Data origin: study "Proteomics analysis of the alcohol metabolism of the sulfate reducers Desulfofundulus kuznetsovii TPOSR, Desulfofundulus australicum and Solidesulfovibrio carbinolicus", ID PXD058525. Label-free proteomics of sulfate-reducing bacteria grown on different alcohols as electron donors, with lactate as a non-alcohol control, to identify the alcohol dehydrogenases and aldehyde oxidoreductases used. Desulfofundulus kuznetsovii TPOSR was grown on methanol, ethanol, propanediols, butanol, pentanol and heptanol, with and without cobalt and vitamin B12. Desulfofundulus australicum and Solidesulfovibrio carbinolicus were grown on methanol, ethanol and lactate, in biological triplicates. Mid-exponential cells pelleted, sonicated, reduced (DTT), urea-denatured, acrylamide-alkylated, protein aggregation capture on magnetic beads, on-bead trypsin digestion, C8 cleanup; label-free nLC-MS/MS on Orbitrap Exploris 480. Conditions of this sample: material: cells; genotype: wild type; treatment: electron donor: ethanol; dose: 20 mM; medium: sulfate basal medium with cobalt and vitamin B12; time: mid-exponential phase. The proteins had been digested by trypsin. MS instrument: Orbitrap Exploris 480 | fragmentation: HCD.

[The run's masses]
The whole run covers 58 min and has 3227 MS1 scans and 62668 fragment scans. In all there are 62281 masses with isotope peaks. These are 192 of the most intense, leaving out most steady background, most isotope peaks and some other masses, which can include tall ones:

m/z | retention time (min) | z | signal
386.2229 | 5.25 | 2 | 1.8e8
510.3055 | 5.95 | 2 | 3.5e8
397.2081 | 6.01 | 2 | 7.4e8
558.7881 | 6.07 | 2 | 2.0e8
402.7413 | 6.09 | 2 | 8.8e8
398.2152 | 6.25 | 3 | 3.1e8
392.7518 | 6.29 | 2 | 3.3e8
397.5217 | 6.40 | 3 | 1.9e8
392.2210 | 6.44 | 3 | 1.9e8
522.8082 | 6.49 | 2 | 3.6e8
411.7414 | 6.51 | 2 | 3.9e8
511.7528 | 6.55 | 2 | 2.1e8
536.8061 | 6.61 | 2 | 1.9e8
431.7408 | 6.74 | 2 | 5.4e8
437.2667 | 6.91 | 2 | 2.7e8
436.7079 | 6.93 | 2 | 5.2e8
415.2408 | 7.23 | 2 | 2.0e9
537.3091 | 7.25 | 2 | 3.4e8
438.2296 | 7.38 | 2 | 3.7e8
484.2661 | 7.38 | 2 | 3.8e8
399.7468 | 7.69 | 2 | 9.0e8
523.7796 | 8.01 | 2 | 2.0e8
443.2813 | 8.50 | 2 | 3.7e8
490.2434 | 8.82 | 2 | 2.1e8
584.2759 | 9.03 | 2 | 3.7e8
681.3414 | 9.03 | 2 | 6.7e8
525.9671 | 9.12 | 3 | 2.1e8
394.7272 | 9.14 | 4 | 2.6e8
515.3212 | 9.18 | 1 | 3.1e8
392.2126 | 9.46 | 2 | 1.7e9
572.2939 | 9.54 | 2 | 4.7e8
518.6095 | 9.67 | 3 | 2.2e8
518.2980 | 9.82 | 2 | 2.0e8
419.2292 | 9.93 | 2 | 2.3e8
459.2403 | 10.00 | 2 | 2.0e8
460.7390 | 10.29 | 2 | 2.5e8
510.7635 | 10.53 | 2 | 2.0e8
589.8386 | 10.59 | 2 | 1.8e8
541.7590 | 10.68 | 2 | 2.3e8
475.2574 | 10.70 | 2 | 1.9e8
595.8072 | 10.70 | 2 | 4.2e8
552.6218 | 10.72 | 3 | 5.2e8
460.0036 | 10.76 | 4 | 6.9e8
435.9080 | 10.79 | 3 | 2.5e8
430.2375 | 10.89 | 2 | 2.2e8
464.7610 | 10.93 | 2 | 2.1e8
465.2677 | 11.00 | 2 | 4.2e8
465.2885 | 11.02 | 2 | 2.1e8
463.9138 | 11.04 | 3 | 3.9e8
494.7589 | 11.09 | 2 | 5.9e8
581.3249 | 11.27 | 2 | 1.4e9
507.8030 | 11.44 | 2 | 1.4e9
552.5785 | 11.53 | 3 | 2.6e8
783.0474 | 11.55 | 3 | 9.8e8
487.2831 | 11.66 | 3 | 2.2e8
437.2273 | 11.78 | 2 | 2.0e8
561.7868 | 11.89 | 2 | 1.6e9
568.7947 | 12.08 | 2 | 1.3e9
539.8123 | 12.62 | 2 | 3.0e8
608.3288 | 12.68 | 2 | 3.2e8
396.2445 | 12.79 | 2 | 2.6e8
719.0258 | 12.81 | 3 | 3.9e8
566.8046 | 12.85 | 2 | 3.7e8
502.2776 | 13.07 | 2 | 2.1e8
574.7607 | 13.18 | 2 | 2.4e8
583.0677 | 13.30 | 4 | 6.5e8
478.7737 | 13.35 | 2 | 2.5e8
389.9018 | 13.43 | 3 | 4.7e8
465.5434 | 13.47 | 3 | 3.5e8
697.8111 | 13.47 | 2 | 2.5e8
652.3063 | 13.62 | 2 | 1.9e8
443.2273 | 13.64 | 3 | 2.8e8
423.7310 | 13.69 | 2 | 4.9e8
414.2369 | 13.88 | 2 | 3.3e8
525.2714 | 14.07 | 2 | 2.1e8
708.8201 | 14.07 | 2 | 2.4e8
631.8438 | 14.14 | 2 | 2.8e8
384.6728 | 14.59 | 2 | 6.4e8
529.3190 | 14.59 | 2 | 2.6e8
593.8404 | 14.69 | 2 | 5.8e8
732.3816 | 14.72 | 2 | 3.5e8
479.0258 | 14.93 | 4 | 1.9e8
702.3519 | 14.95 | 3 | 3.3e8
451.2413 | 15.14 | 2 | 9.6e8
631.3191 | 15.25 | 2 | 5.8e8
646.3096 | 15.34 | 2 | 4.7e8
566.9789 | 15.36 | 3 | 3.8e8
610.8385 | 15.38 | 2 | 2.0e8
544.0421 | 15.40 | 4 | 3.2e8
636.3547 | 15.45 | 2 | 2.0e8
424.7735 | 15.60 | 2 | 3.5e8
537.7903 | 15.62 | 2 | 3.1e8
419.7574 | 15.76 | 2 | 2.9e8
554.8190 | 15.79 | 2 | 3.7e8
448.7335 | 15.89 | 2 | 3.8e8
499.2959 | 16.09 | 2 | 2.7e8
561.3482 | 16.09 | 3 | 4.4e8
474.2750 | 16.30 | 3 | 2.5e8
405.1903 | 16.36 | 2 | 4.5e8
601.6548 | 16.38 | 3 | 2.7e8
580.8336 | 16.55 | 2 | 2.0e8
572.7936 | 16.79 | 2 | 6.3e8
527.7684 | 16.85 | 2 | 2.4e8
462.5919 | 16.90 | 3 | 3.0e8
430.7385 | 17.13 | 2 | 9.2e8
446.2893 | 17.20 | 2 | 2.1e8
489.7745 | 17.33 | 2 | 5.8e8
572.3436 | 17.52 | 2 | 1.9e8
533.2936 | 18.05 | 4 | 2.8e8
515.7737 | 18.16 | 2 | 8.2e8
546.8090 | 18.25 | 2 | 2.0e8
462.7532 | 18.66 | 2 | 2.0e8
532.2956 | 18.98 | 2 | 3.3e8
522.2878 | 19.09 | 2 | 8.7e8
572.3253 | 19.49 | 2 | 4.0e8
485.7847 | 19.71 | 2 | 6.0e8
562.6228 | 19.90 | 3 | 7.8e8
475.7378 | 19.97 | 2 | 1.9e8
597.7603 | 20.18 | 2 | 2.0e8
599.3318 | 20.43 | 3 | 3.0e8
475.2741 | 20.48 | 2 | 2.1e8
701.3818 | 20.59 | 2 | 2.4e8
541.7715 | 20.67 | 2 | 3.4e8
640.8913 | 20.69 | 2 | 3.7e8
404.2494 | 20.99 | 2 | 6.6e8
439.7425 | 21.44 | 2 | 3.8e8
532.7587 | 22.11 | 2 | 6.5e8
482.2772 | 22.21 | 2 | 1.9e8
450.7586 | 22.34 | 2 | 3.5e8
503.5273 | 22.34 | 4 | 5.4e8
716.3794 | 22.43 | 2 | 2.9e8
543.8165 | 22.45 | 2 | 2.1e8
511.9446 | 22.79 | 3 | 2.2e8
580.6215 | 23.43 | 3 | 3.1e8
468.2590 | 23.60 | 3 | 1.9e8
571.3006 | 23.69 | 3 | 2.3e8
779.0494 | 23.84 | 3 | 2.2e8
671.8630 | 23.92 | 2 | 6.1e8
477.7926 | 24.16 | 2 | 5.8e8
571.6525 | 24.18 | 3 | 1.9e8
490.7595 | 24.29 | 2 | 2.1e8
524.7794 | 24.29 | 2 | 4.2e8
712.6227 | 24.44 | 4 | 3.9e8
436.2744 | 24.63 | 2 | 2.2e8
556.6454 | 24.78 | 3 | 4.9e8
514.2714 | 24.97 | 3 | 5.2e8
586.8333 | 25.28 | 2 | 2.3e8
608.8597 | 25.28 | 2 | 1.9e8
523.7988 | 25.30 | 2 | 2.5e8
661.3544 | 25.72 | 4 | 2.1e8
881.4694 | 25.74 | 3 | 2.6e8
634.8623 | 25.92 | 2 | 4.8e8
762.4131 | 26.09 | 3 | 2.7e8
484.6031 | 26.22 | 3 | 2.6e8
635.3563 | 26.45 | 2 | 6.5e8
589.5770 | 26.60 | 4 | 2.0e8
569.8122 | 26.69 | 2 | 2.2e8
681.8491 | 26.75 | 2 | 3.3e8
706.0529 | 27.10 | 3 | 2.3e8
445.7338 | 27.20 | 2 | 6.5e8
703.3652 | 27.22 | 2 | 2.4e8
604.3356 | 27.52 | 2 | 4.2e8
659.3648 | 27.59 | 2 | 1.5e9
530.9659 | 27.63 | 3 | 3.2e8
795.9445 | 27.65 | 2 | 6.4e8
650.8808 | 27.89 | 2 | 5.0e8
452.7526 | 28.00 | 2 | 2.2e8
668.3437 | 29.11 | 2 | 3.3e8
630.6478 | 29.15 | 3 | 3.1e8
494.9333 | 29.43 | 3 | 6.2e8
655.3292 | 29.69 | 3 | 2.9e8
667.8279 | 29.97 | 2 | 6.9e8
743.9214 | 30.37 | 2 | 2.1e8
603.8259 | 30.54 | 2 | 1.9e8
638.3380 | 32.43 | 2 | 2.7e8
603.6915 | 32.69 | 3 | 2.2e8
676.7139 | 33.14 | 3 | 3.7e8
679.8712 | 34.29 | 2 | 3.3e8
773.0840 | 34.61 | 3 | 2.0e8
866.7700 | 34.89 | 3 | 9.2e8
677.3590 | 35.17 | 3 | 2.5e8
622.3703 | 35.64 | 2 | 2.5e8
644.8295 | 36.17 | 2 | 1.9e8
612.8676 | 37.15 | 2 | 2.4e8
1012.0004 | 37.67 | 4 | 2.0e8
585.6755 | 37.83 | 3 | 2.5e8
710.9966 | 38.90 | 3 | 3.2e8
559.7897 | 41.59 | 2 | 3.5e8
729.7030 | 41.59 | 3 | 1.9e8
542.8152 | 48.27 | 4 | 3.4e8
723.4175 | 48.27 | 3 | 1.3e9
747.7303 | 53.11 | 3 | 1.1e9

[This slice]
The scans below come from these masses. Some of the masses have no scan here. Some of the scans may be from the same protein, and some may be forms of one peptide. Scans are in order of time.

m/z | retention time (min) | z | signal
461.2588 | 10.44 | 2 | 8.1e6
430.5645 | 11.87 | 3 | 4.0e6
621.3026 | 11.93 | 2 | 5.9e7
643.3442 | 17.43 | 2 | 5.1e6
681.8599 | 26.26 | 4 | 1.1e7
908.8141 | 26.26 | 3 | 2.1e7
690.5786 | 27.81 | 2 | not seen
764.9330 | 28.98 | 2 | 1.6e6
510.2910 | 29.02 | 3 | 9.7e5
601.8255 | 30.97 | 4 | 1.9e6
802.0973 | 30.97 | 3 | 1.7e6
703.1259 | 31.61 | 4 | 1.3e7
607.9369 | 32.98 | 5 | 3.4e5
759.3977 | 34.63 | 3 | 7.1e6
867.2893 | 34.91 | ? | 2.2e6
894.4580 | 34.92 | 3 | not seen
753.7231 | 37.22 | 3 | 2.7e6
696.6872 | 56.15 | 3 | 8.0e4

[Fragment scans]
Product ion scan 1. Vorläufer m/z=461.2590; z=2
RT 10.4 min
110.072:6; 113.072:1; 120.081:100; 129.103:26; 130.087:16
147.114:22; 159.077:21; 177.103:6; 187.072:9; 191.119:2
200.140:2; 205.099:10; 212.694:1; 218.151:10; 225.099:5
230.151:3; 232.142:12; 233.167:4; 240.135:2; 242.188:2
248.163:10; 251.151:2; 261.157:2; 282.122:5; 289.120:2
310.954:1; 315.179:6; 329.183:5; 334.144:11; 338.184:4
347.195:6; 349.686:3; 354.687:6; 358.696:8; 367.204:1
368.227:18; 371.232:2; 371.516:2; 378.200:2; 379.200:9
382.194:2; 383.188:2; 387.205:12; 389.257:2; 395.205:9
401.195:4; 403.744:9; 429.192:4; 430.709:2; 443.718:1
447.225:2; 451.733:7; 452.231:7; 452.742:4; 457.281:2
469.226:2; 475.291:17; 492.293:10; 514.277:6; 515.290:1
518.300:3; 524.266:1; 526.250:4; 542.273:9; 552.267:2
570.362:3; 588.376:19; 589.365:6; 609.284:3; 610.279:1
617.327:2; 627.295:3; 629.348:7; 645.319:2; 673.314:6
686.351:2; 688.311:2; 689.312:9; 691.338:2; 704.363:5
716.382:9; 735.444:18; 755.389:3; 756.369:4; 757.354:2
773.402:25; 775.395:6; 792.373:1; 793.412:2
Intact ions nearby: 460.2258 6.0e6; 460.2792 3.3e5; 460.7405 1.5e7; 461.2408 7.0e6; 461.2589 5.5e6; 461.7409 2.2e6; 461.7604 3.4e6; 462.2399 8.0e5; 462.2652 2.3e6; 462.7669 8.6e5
Ranking:
- DAFIKEAK, near certain
Peak assignments:
120.081: immonium F
129.103: y1-18
130.087: y1-17
147.114: y1
159.077: a2
187.072: b2
200.140: y2-18
218.151: y2
242.188: internal IK
329.183: y3-18
334.144: b3
347.195: y3
368.227: y6^2
371.232: internal IKE
379.200: b7-18^2
389.257: internal FIK
403.744: y7^2
447.225: b4
452.742: parent-17^2
457.281: y4-18
475.291: y4
518.300: internal FIKE
570.362: y5-18
588.376: y5
686.351: b6-18
704.363: b6
735.444: y6
775.395: b7
Probable second peptide in the scan: FGSHLMTK (2+, m/z 460.74): b2 205.099, y2 248.163, b4 429.192, b5 542.273, y5 629.348, b6 673.314, y6 716.382, y7 773.402

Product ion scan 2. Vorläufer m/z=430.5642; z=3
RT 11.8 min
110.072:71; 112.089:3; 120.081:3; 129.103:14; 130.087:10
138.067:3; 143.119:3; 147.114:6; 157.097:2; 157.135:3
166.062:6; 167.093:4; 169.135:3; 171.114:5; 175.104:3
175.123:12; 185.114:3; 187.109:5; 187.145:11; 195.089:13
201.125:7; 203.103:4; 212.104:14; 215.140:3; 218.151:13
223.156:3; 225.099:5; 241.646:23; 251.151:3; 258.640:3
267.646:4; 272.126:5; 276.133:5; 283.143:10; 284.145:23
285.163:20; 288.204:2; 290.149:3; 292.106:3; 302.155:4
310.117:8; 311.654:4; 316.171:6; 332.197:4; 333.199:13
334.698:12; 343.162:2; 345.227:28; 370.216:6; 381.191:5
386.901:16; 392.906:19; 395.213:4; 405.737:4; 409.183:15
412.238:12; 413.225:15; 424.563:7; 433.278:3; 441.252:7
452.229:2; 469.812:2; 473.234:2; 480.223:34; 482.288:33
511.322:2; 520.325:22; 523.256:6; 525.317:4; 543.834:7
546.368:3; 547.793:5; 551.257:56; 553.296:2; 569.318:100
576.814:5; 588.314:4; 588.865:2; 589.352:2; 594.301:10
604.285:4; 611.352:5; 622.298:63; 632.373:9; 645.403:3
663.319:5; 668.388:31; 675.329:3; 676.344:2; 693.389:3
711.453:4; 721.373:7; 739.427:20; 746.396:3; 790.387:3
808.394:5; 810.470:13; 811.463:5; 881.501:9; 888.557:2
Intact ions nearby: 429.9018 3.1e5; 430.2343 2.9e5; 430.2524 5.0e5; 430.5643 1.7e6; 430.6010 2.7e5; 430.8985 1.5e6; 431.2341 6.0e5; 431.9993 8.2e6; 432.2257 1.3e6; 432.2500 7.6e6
Ranking:
- HGDVAAAVSHGLR, near certain
Peak assignments:
110.072: immonium H
112.089: immonium R-17
143.119: internal VA-28
167.093: a2
171.114: internal VA
187.109: internal VS
195.089: b2
225.099: internal SH
241.646: y4^2
272.126: internal GDV
276.133: b6^2
285.163: y5^2
288.204: y2
292.106: b3-18
310.117: b3
311.654: b7^2
334.698: y6^2
343.162: internal GDVA
345.227: y3
370.216: y7^2
381.191: a4
405.737: y8^2
409.183: b4
424.563: parent-18^3
441.252: y9^2
452.229: a5
473.234: b10^2
480.223: b5
482.288: y4
551.257: b6
569.318: y5
576.814: y12^2
594.301: a7
604.285: b7-18
622.298: b7
668.388: y6
721.373: b8
739.427: y7
790.387: b9-18
808.394: b9
810.470: y8
881.501: y9

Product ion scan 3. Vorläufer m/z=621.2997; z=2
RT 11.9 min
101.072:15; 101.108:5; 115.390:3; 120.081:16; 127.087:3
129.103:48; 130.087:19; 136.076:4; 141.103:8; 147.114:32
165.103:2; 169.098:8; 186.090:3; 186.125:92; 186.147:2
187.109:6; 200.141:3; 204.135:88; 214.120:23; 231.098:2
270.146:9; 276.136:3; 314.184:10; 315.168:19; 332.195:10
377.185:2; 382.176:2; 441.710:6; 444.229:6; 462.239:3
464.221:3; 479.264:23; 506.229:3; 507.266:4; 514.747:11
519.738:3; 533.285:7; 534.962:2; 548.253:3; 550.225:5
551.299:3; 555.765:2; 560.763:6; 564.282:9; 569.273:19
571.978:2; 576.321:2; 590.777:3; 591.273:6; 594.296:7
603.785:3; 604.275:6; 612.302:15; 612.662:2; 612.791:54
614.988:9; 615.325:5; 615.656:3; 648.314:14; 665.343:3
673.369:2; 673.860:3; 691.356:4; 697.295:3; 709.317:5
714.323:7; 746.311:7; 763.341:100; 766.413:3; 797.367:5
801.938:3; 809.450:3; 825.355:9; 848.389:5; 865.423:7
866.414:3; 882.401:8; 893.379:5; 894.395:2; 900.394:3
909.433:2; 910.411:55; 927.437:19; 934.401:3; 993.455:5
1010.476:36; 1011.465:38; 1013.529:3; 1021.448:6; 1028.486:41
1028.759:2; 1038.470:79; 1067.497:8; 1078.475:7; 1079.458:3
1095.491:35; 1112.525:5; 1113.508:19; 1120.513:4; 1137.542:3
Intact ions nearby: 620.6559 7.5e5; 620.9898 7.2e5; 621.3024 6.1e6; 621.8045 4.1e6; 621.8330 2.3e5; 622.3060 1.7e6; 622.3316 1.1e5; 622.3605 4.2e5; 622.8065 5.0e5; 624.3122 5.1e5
Ranking:
- NVYRDDFQGK, very likely
Peak assignments:
101.072: immonium Q
101.108: immonium K
120.081: immonium F
129.103: y1-18
130.087: y1-17
136.076: immonium Y
147.114: y1
186.090: internal QG
186.125: a2
187.109: y2-17
204.135: y2
214.120: b2
276.136: internal FQ
314.184: y3-18
315.168: y3-17
332.195: y3
377.185: b3
382.176: b6^2
462.239: y4-17
479.264: y4
506.229: y8-17^2
514.747: y8^2
519.738: b8^2
533.285: b4
548.253: b9^2
550.225: internal YRDD
555.765: y9-17^2
564.282: y9^2
594.296: y5
612.302: parent-18^2
612.791: parent-17^2
648.314: b5
709.317: y6
746.311: b6-17
763.341: b6
848.389: y7-17
865.423: y7
893.379: b7-17
910.411: b7
1010.476: y8-18
1011.465: y8-17
1021.448: b8-17
1028.486: y8
1038.470: b8
1067.497: a9
1078.475: b9-17
1095.491: b9

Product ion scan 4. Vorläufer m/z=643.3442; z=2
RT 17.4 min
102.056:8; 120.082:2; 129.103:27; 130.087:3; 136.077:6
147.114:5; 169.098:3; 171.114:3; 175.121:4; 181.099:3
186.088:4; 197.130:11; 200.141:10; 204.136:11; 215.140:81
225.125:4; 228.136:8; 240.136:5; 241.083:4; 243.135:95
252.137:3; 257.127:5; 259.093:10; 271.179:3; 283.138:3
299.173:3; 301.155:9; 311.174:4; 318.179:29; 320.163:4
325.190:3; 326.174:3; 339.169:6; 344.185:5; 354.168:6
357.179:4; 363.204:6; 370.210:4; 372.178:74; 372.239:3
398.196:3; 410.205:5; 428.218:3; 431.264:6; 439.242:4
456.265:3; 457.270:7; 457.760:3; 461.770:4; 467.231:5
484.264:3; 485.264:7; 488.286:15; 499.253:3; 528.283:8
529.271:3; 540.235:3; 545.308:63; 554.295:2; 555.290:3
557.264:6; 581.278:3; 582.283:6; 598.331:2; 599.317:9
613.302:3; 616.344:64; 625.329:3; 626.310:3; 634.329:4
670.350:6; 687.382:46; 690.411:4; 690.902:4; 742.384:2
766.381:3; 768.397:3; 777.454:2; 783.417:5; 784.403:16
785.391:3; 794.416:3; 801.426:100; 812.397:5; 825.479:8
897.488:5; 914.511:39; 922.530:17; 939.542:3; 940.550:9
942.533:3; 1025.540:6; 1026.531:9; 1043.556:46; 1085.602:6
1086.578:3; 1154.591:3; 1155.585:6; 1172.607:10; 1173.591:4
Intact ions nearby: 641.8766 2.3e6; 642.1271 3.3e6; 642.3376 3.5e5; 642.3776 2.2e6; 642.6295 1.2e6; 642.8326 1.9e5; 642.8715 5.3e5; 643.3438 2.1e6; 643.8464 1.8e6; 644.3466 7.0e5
Ranking:
- LEEINAAGGINGK, near certain
Peak assignments:
102.056: immonium E
129.103: y1-18
130.087: y1-17
147.114: y1
171.114: internal GI
186.088: internal NA
200.141: internal IN-28
204.136: y2
215.140: a2
225.125: b2-18
228.136: internal IN
241.083: internal EE-18
243.135: b2
257.127: internal NAA
259.093: internal EE
299.173: internal INA
301.155: y3-17
318.179: y3
339.169: internal EIN-18
344.185: a3
354.168: b3-18
357.179: internal EIN
370.210: internal INAA
372.178: b3
428.218: internal EINA
431.264: y4
457.270: a4
457.760: y10^2
485.264: b4
488.286: y5
528.283: y6-17
545.308: y6
582.283: b5-17
599.317: y7-17
616.344: y7
670.350: b6
687.382: y8
784.403: y9-17
801.426: y9
897.488: y10-17
914.511: y10
1025.540: y11-18
1026.531: y11-17
1043.556: y11
1154.591: y12-18
1172.607: y12

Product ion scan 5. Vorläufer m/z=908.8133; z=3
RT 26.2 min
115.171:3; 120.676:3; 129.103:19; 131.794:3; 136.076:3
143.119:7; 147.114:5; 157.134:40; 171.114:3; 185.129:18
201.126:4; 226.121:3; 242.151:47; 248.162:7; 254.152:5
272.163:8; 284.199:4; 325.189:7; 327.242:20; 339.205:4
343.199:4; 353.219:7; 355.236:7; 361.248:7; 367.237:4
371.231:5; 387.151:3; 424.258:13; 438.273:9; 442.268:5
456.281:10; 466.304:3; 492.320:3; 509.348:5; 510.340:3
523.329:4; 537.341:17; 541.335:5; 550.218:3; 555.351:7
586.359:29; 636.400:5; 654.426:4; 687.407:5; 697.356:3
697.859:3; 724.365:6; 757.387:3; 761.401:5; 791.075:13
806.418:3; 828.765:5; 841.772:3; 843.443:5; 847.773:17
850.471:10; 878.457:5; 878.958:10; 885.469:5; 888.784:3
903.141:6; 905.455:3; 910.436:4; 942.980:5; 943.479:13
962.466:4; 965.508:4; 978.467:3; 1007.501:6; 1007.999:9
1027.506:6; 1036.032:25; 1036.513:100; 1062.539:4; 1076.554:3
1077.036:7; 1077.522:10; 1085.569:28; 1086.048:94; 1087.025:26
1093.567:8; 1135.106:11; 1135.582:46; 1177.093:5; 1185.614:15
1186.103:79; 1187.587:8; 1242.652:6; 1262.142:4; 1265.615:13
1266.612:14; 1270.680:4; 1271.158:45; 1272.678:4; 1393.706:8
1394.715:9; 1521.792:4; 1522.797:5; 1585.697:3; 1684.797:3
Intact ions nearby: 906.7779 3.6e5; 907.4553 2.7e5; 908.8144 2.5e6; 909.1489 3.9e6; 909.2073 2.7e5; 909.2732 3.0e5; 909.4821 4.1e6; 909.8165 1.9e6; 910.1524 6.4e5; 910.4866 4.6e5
Ranking:
- ALGLTVVGEEAYKKGDQDYTPQLTK, near certain
Peak assignments:
129.103: y1-18
136.076: immonium Y
147.114: y1
157.134: a2
185.129: b2
242.151: b3
248.162: y2
254.152: internal GLT-18
272.163: internal GLT
284.199: internal LGL
325.189: internal QLT-18
327.242: a4
339.205: internal PQL
343.199: internal QLT
355.236: b4
361.248: y3
371.231: internal GLTV
387.151: internal GEEA
438.273: b5-18
456.281: b5
537.341: b6-18
555.351: b6
586.359: y5
636.400: b7-18
654.426: b7
687.407: y6
697.356: y12^2
697.859: y12^2 iso1
761.401: y13^2
850.471: y7
878.457: y15^2
878.958: y15^2 iso1
903.141: parent-17^3
942.980: y16^2
965.508: y8
1007.501: y17^2
1007.999: y17^2 iso1
1027.506: y18-17^2
1076.554: y9-17
1077.036: y19-17^2
1093.567: y9
1177.093: y21-17^2
1185.614: y21^2
1262.142: y23-17^2
1265.615: y11
1266.612: y11 iso1
1270.680: y23^2
1393.706: y12
1394.715: y12 iso1
1521.792: y13
1522.797: y13 iso1

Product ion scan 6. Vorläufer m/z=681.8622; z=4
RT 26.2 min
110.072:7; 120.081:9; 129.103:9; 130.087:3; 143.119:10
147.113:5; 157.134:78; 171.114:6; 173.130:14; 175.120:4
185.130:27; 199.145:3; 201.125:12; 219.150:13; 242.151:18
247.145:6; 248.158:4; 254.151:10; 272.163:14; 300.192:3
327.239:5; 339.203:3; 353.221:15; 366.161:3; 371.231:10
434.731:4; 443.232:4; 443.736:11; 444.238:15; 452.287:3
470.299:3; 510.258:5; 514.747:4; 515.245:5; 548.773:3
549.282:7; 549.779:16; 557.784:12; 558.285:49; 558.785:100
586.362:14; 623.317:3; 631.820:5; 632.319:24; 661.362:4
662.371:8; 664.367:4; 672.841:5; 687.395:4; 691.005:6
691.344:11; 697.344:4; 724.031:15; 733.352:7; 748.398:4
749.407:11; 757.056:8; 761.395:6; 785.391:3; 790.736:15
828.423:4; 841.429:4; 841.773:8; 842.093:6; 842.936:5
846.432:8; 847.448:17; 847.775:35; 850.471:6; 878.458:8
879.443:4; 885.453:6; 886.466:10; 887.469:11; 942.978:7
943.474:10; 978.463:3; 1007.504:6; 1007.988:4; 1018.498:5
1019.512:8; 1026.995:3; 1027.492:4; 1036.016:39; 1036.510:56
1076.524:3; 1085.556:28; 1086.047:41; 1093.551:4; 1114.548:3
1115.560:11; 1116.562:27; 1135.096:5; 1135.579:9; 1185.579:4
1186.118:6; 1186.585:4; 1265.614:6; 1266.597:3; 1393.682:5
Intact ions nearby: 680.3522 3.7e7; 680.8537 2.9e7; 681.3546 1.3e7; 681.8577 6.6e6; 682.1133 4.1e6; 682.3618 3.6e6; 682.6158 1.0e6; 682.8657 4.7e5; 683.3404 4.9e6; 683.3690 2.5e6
Same neutral mass as scan 5, at another charge and at about the same time. The peaks in common include scan 5's y9, y11, y12, y12^2, y13^2, y15^2, y16^2 and y17^2.
Ranking:
- ALGLTVVGEEAYKKGDQDYTPQLTK, near certain
Peak assignments:
129.103: y1-18
130.087: y1-17
147.113: y1
157.134: a2
185.130: b2
242.151: b3
248.158: y2
254.151: internal GLT-18
272.163: internal GLT
300.192: internal TVV
339.203: internal PQL
371.231: internal GLTV
586.362: y5
687.395: y6
691.005: y18^3
691.344: y18^3 iso1
697.344: y12^2
724.031: y19^3
757.056: y20^3
761.395: y13^2
790.736: y21^3
828.423: y22^3
842.936: y14^2
847.448: y23^3
850.471: y7
878.458: y15^2
942.978: y16^2
943.474: y16^2 iso1
1007.504: y17^2
1019.512: b19^2
1026.995: y18-18^2
1027.492: y18-17^2
1036.016: y18^2
1036.510: y18^2 iso1
1076.524: y9-17
1085.556: y19^2
1093.551: y9
1135.096: y20^2
1185.579: y21^2
1265.614: y11
1393.682: y12

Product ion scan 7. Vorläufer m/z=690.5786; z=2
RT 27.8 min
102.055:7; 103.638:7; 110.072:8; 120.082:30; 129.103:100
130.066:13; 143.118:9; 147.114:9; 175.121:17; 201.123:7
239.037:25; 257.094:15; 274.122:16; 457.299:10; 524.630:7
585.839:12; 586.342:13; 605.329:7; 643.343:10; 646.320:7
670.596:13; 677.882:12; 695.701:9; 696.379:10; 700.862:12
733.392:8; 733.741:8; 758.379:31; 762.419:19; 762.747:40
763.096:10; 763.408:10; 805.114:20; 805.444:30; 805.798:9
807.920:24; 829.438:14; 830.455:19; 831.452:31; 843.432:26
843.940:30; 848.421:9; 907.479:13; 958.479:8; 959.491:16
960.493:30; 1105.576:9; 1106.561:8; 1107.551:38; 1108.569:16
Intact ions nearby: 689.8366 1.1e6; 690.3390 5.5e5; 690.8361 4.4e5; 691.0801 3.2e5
Ranking: no confident match

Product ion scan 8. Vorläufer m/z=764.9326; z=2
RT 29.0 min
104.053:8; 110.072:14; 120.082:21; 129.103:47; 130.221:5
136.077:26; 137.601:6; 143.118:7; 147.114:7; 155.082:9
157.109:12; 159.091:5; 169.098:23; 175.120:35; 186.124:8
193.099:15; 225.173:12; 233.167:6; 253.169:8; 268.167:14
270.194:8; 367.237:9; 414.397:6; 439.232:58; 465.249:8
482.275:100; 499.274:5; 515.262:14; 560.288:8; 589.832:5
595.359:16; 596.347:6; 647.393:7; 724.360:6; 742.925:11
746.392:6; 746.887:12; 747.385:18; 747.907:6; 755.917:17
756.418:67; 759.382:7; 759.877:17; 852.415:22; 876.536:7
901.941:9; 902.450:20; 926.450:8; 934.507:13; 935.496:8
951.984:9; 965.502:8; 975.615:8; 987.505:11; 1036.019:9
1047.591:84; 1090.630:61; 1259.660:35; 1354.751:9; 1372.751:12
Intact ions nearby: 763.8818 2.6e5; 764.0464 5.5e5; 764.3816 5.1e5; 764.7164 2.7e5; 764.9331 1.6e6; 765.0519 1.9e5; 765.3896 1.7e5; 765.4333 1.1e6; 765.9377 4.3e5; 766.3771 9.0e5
Ranking:
- RLPDLPIAVDTYR, near certain
Peak assignments:
136.077: immonium Y
157.109: y1-18
175.120: y1
253.169: b2-17
270.194: b2
439.232: y3
465.249: b4-17
482.275: b4
595.359: b5
596.347: b11^2
724.360: y6
755.917: parent-18^2
756.418: parent-17^2
876.536: b8
934.507: y8
975.615: b9
1047.591: y9
1090.630: b10
1259.660: y11
1354.751: b12
1372.751: y12

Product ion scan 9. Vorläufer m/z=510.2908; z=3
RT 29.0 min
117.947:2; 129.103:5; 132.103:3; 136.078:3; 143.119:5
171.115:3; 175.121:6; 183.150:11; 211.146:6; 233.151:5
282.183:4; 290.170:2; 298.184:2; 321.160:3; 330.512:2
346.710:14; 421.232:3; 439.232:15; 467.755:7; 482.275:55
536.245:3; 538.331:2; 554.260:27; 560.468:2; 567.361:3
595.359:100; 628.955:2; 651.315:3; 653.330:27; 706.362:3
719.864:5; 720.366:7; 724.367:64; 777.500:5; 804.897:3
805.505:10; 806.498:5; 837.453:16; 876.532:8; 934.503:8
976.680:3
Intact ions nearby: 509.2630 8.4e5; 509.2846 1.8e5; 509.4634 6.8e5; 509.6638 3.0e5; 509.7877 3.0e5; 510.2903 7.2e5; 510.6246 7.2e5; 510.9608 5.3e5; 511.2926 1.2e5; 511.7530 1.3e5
The same neutral mass as scan 8, in a different charge state and at about the same time. Shared peaks include that scan's b4, b5, b8, y1, y3, y6 and y8.
Ranking:
- RLPDLPIAVDTYR, near certain
Peak assignments:
136.078: immonium Y
143.119: internal AV-28
171.115: internal AV
175.121: y1
183.150: internal LP-28
211.146: internal LP
282.183: internal PIA
298.184: b5^2
321.160: y2-17
346.710: b6^2
439.232: y3
467.755: y8^2
482.275: b4
536.245: y4-18
554.260: y4
567.361: a5
595.359: b5
653.330: y5
706.362: y6-18
724.367: y6
837.453: y7
876.532: b8
934.503: y8

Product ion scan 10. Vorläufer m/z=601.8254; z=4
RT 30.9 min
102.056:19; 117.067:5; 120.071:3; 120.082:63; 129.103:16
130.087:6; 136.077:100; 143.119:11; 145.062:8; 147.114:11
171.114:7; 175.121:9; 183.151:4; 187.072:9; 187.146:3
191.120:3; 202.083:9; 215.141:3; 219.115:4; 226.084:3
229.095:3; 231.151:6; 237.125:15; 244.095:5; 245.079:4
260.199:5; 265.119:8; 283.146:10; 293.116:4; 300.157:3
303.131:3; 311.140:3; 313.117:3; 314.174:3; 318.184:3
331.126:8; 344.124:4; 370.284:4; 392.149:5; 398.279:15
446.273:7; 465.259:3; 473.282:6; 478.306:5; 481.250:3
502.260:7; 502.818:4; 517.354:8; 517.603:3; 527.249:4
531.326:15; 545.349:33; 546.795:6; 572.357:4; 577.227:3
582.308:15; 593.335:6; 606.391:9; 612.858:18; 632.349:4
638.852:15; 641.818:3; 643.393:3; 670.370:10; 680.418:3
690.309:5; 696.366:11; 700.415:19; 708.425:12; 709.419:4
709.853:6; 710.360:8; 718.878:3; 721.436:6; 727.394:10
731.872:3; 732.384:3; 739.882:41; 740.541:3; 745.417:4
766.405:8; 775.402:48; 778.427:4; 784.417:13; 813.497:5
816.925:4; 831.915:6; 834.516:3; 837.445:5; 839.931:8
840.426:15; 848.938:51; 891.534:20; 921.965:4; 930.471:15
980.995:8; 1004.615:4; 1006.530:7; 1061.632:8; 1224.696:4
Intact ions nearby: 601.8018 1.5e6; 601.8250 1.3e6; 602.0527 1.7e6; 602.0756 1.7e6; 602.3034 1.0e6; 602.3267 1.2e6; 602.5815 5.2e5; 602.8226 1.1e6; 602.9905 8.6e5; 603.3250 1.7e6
Ranking:
- KVAVFYENNDYGIGLKDAFIK, near certain
Peak assignments:
102.056: immonium E
120.082: immonium F
129.103: y1-18
130.087: y1-17
136.077: immonium Y
143.119: internal VA-28
147.114: y1
171.114: internal VA
187.072: internal DA
191.120: internal AF-28
219.115: internal AF
226.084: internal EN-18
229.095: internal NN
244.095: internal EN
260.199: y2
265.119: internal YE-28
283.146: internal FY-28
293.116: internal YE
311.140: internal FY
318.184: internal AVF
344.124: internal NND
370.284: a4
398.279: b4
446.273: y8^2
478.306: y4
481.250: internal AVFY
502.818: y9^2
517.354: a5
531.326: y10^2
545.349: b5
593.335: y5
612.858: y11^2
670.370: y12^2
718.878: y13-17^2
721.436: y6
727.394: y13^2
775.402: y14-18^2
784.417: y14^2
834.516: y7
839.931: y15-18^2
840.426: y15-17^2
848.938: y15^2
891.534: y8
921.965: y16-17^2
930.471: y16^2
1004.615: y9
1061.632: y10
1224.696: y11

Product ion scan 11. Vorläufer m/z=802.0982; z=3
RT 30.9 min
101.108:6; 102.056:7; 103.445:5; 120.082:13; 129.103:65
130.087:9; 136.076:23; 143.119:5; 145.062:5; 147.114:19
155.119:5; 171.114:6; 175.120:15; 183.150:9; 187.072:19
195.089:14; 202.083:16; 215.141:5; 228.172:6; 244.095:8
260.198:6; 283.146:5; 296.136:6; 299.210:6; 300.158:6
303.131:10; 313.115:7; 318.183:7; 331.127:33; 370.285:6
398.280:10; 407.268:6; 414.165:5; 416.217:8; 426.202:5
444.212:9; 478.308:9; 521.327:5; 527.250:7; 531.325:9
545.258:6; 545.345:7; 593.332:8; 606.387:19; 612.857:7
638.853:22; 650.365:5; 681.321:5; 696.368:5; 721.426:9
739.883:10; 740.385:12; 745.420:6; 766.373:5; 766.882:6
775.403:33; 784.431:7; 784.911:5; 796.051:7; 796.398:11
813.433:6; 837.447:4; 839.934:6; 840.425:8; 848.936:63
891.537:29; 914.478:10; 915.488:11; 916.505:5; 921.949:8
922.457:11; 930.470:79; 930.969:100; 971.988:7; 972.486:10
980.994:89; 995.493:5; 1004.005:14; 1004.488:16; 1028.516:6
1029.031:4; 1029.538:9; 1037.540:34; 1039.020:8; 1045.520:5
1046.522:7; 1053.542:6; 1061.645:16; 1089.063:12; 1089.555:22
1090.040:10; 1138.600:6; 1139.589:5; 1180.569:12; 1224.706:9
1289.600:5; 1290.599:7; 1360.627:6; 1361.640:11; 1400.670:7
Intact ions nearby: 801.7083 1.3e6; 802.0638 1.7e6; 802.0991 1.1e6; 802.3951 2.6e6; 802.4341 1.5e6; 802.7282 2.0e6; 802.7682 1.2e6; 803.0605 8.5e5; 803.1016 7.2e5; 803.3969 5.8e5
Same neutral mass as scan 10, at another charge and at about the same time. Shared peaks include scan 10's y6, y8, y10, y10^2, y11, y11^2, y15^2 and y16^2.
Ranking:
- KVAVFYENNDYGIGLKDAFIK, near certain
Peak assignments:
101.108: a1
102.056: immonium E
120.082: immonium F
129.103: y1-18
130.087: y1-17
136.076: immonium Y
147.114: y1
228.172: b2
260.198: y2
299.210: b3
318.183: internal AVF
370.285: a4
398.280: b4
407.268: y3
478.308: y4
531.325: y10^2
545.345: b5
593.332: y5
612.857: y11^2
721.426: y6
775.403: y14-18^2
837.447: b7
839.934: y15-18^2
840.425: y15-17^2
848.936: y15^2
891.537: y8
921.949: y16-17^2
922.457: y16-17^2 iso1
930.470: y16^2
930.969: y16^2 iso1
995.493: y17-17^2
1004.005: y17^2
1053.542: y18^2
1061.645: y10
1089.063: y19^2
1138.600: y20^2
1180.569: b10
1224.706: y11
1400.670: b12
Probable second peptide in the scan: GHTVTFDDGIADEMTYEAFKR (3+, m/z 801.70): y1 175.120, b2 195.089, b3 296.136, y4 521.327, y5 650.365, y6 813.433, y7 914.478, y8 1045.520, y10 1289.600, y11 1360.627

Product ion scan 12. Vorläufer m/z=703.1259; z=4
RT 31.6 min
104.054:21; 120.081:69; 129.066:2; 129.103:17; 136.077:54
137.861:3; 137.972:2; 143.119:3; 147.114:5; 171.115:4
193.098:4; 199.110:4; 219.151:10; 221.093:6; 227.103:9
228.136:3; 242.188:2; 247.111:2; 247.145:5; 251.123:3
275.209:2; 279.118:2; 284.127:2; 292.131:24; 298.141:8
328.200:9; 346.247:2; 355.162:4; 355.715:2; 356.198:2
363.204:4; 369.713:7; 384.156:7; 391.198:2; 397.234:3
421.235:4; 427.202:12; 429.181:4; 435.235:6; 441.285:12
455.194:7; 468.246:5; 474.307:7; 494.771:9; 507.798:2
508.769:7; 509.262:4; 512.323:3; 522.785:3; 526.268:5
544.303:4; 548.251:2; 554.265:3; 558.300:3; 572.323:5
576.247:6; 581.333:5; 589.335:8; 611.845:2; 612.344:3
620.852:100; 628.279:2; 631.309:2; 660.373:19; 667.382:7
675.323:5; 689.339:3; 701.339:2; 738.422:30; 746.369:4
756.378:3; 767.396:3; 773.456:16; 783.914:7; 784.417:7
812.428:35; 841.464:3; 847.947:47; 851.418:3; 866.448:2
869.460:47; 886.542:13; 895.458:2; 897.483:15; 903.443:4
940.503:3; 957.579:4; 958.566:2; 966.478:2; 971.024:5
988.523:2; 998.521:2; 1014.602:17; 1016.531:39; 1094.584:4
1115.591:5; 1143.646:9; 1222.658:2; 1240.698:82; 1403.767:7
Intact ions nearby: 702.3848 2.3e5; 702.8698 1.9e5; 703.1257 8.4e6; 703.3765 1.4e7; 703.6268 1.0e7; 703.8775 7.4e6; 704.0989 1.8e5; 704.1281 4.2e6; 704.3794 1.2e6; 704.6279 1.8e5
Ranking:
- LKGAAPEAMFVAGYYPEGALIADQAKK, near certain
Peak assignments:
104.054: immonium M
120.081: immonium F
129.066: internal GA
129.103: y1-18
136.077: immonium Y
143.119: internal VA-28
147.114: y1
171.115: internal VA
193.098: internal GY-28
199.110: internal PE-28
219.151: internal FV-28
221.093: internal GY
227.103: internal PE
228.136: internal VAG
242.188: b2
247.145: internal FV
251.123: internal MF-28
275.209: y2
279.118: internal MF
284.127: internal PEG
292.131: internal AGY
298.141: internal APE
328.200: internal QAK
346.247: y3
355.162: internal PEGA
369.713: b8^2
384.156: internal GYY
391.198: internal VAGY
429.181: internal PEAM
435.235: b9^2
441.285: b5
455.194: internal AGYY
468.246: internal PEGAL
474.307: y4
508.769: b10^2
558.300: b11^2
572.323: y11^2
581.333: internal PEGALI
589.335: y5
611.845: y12-18^2
612.344: y12-17^2
620.852: y12^2
660.373: y6
667.382: b7
675.323: internal PEAMFV
738.422: b8
773.456: y7
783.914: y14^2
784.417: y14^2 iso1
812.428: y15^2
841.464: a9
847.947: y16^2
869.460: b9
886.542: y8
897.483: y17^2
957.579: y9
971.024: y18^2
998.521: b10-18
1014.602: y10
1016.531: b10
1115.591: b11
1143.646: y11
1240.698: y12
1403.767: y13

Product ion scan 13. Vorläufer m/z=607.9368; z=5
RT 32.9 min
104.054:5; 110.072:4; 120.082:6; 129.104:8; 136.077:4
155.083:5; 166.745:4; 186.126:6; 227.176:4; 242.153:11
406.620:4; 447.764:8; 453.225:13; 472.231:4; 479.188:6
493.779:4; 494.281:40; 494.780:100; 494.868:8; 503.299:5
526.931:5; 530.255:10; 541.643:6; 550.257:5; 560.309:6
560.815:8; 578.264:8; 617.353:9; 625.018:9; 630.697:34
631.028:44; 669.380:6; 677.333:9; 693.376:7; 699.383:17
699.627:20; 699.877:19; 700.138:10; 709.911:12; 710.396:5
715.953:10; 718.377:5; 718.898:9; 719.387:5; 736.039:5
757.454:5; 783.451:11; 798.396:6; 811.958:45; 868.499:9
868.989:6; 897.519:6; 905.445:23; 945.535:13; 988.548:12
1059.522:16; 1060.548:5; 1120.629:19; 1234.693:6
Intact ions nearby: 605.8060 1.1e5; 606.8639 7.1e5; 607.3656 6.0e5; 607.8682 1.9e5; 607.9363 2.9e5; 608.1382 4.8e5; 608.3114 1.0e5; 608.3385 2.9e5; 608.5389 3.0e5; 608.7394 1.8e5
Ranking:
- AGLPEDHVVLDPGIGFGKLPEHNLEILR, very likely
Peak assignments:
110.072: immonium H
120.082: immonium F
242.153: b3
447.764: y7^2
479.188: internal PEDH
541.643: y14^3
560.815: y9^2
578.264: internal PEDHV
617.353: y10^2
630.697: y17^3
631.028: y17^3 iso1
677.333: internal PEDHVV
709.911: y12^2
757.454: y6
783.451: y13^2
811.958: y14^2
868.499: y15^2
945.535: y17^2
1120.629: y9

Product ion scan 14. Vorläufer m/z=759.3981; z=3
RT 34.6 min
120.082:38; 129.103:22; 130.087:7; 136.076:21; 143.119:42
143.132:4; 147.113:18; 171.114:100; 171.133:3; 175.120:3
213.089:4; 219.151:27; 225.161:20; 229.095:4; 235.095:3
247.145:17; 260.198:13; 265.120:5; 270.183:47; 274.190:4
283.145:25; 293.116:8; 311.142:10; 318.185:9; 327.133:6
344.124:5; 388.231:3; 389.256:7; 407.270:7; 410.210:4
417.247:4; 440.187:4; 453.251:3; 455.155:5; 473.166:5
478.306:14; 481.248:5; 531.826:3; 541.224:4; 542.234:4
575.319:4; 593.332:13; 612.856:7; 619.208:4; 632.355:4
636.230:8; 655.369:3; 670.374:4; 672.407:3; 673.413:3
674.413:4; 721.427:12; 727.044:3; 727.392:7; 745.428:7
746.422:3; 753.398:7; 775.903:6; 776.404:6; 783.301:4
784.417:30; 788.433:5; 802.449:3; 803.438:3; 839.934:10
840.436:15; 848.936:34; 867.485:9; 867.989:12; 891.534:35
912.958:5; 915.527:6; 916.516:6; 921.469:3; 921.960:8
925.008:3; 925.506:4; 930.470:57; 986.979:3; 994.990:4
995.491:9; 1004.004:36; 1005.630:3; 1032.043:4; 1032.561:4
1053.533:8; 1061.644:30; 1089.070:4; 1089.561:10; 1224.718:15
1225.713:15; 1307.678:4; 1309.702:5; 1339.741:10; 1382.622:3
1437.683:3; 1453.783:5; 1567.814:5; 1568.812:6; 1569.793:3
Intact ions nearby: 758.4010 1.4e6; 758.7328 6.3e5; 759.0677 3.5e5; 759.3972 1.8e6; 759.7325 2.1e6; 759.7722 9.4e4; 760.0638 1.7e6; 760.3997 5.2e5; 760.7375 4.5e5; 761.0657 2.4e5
Against scan 10, this peptide measures about 128.10 Da lighter. Recurring here: scan 10's y10, y11, y11^2, y12^2, y13^2, y14^2, y15^2 and y16^2. Moved by the same mass: that scan's b4 to 270.183 (b3 here), b5 to 417.247 (b4 here).
Ranking:
- VAVFYENNDYGIGLKDAFIK, near certain
Peak assignments:
120.082: immonium F
129.103: y1-18
130.087: y1-17
136.076: immonium Y
143.119: a2
147.113: y1
171.114: b2
219.151: internal VF-28
229.095: internal NN
247.145: internal VF
260.198: y2
265.120: internal YE-28
270.183: b3
283.145: internal FY-28
293.116: internal YE
311.142: internal FY
318.185: internal AVF
344.124: internal NND
389.256: y3-18
407.270: y3
410.210: internal VFY
417.247: b4
440.187: internal FYE
473.166: internal ENND
478.306: y4
481.248: internal AVFY
575.319: y5-18
593.332: y5
612.856: y11^2
670.374: y12^2
721.427: y6
727.392: y13^2
753.398: parent-18^3
775.903: y14-17^2
776.404: y14-17^2 iso1
784.417: y14^2
839.934: y15-18^2
840.436: y15-18^2 iso1
848.936: y15^2
891.534: y8
921.469: y16-18^2
921.960: y16-17^2
930.470: y16^2
994.990: y17-18^2
995.491: y17-17^2
1004.004: y17^2
1053.533: y18^2
1061.644: y10
1089.070: y19^2
1224.718: y11
1225.713: y11 iso1
1339.741: y12
1453.783: y13
1567.814: y14
1568.812: y14 iso1

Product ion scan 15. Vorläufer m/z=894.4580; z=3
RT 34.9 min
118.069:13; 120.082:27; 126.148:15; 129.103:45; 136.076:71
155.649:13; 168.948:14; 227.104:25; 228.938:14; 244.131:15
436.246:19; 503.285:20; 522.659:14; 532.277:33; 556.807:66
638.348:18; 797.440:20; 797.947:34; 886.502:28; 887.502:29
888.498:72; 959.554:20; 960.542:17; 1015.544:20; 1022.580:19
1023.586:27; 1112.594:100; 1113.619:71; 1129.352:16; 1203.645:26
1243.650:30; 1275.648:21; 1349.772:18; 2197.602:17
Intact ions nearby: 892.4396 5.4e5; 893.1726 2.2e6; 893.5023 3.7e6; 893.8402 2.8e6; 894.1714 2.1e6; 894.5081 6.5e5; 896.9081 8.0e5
Relative to scan 12, this peptide measures about 128.12 Da lighter. Moved by the same mass: scan 12's y11 to 1015.544 (y10 here), y12 to 1112.594 (y11 here), y13 to 1275.648 (y12 here).
Ranking:
- LKGAAPEAMFVAGYYPEGALIADQAK, toss-up
Peak assignments:
120.082: immonium F
129.103: y1-18
136.076: immonium Y
532.277: y5
556.807: y11^2
886.502: y9
887.502: y9 iso1
1015.544: y10
1112.594: y11
1243.650: b13
1275.648: y12

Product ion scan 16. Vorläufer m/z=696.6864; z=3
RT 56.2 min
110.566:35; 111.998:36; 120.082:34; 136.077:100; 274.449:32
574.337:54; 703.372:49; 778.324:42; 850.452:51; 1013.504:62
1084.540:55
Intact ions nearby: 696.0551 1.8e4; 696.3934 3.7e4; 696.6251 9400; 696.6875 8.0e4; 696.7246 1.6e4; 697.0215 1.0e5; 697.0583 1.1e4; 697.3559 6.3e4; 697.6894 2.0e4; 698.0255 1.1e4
Ranking:
- YDDVVGEILAYFEQGLTR, very likely
Peak assignments:
120.082: immonium F
136.077: immonium Y
703.372: y6
778.324: b7
1013.504: y8
1084.540: y9

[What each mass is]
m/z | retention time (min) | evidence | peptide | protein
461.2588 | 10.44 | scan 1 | DAFIKEAK | Branched chain amino acid ABC transporter substrate-binding protein (A0A4P6HKD2)
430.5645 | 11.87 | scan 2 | HGDVAAAVSHGLR | folP
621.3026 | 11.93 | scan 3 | NVYRDDFQGK | Branched chain amino acid ABC transporter substrate-binding protein (A0A4P6HKD2)
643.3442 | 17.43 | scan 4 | LEEINAAGGINGK | Branched chain amino acid ABC transporter substrate-binding protein (A0A4P6HKD2)
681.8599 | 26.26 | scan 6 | ALGLTVVGEEAYKKGDQDYTPQLTK | Branched chain amino acid ABC transporter substrate-binding protein (A0A4P6HKD2)
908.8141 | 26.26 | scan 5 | ALGLTVVGEEAYKKGDQDYTPQLTK | Branched chain amino acid ABC transporter substrate-binding protein (A0A4P6HKD2)
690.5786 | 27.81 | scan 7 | unlabelled | -
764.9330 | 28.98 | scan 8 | RLPDLPIAVDTYR | folP
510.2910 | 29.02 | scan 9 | RLPDLPIAVDTYR | folP
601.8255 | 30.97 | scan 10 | KVAVFYENNDYGIGLKDAFIK | Branched chain amino acid ABC transporter substrate-binding protein (A0A4P6HKD2)
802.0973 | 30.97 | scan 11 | KVAVFYENNDYGIGLKDAFIK | Branched chain amino acid ABC transporter substrate-binding protein (A0A4P6HKD2)
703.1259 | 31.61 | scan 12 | LKGAAPEAMFVAGYYPEGALIADQAKK | Branched chain amino acid ABC transporter substrate-binding protein (A0A4P6HKD2)
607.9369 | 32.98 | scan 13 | AGLPEDHVVLDPGIGFGKLPEHNLEILR | folP
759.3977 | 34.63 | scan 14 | VAVFYENNDYGIGLKDAFIK | Branched chain amino acid ABC transporter substrate-binding protein (A0A4P6HKD2)
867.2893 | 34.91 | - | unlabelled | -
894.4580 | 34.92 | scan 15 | LKGAAPEAMFVAGYYPEGALIADQAK (uncertain) | Branched chain amino acid ABC transporter substrate-binding protein (A0A4P6HKD2), if the peptide is right
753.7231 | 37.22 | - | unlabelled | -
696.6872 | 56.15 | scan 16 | YDDVVGEILAYFEQGLTR | folP

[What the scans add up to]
- Scans 1, 3, 4, 5, 6, 10, 11, 12 and 14: 7 peptides of Branched chain amino acid ABC transporter substrate-binding protein (C3Y92_10800, A0A4P6HKD2, Solidesulfovibrio carbinolicus). These scans cover residues 59-71, 152-161 and 175-250 of its 388 residues. Scan 15 may belong here too.
- Scans 2, 8, 9, 13 and 16: 4 peptides of Dihydropteroate synthase (folP, A0A4P6HL65, Solidesulfovibrio carbinolicus). These scans cover residues 58-70, 112-124, 180-197 and 201-228 of its 300 residues.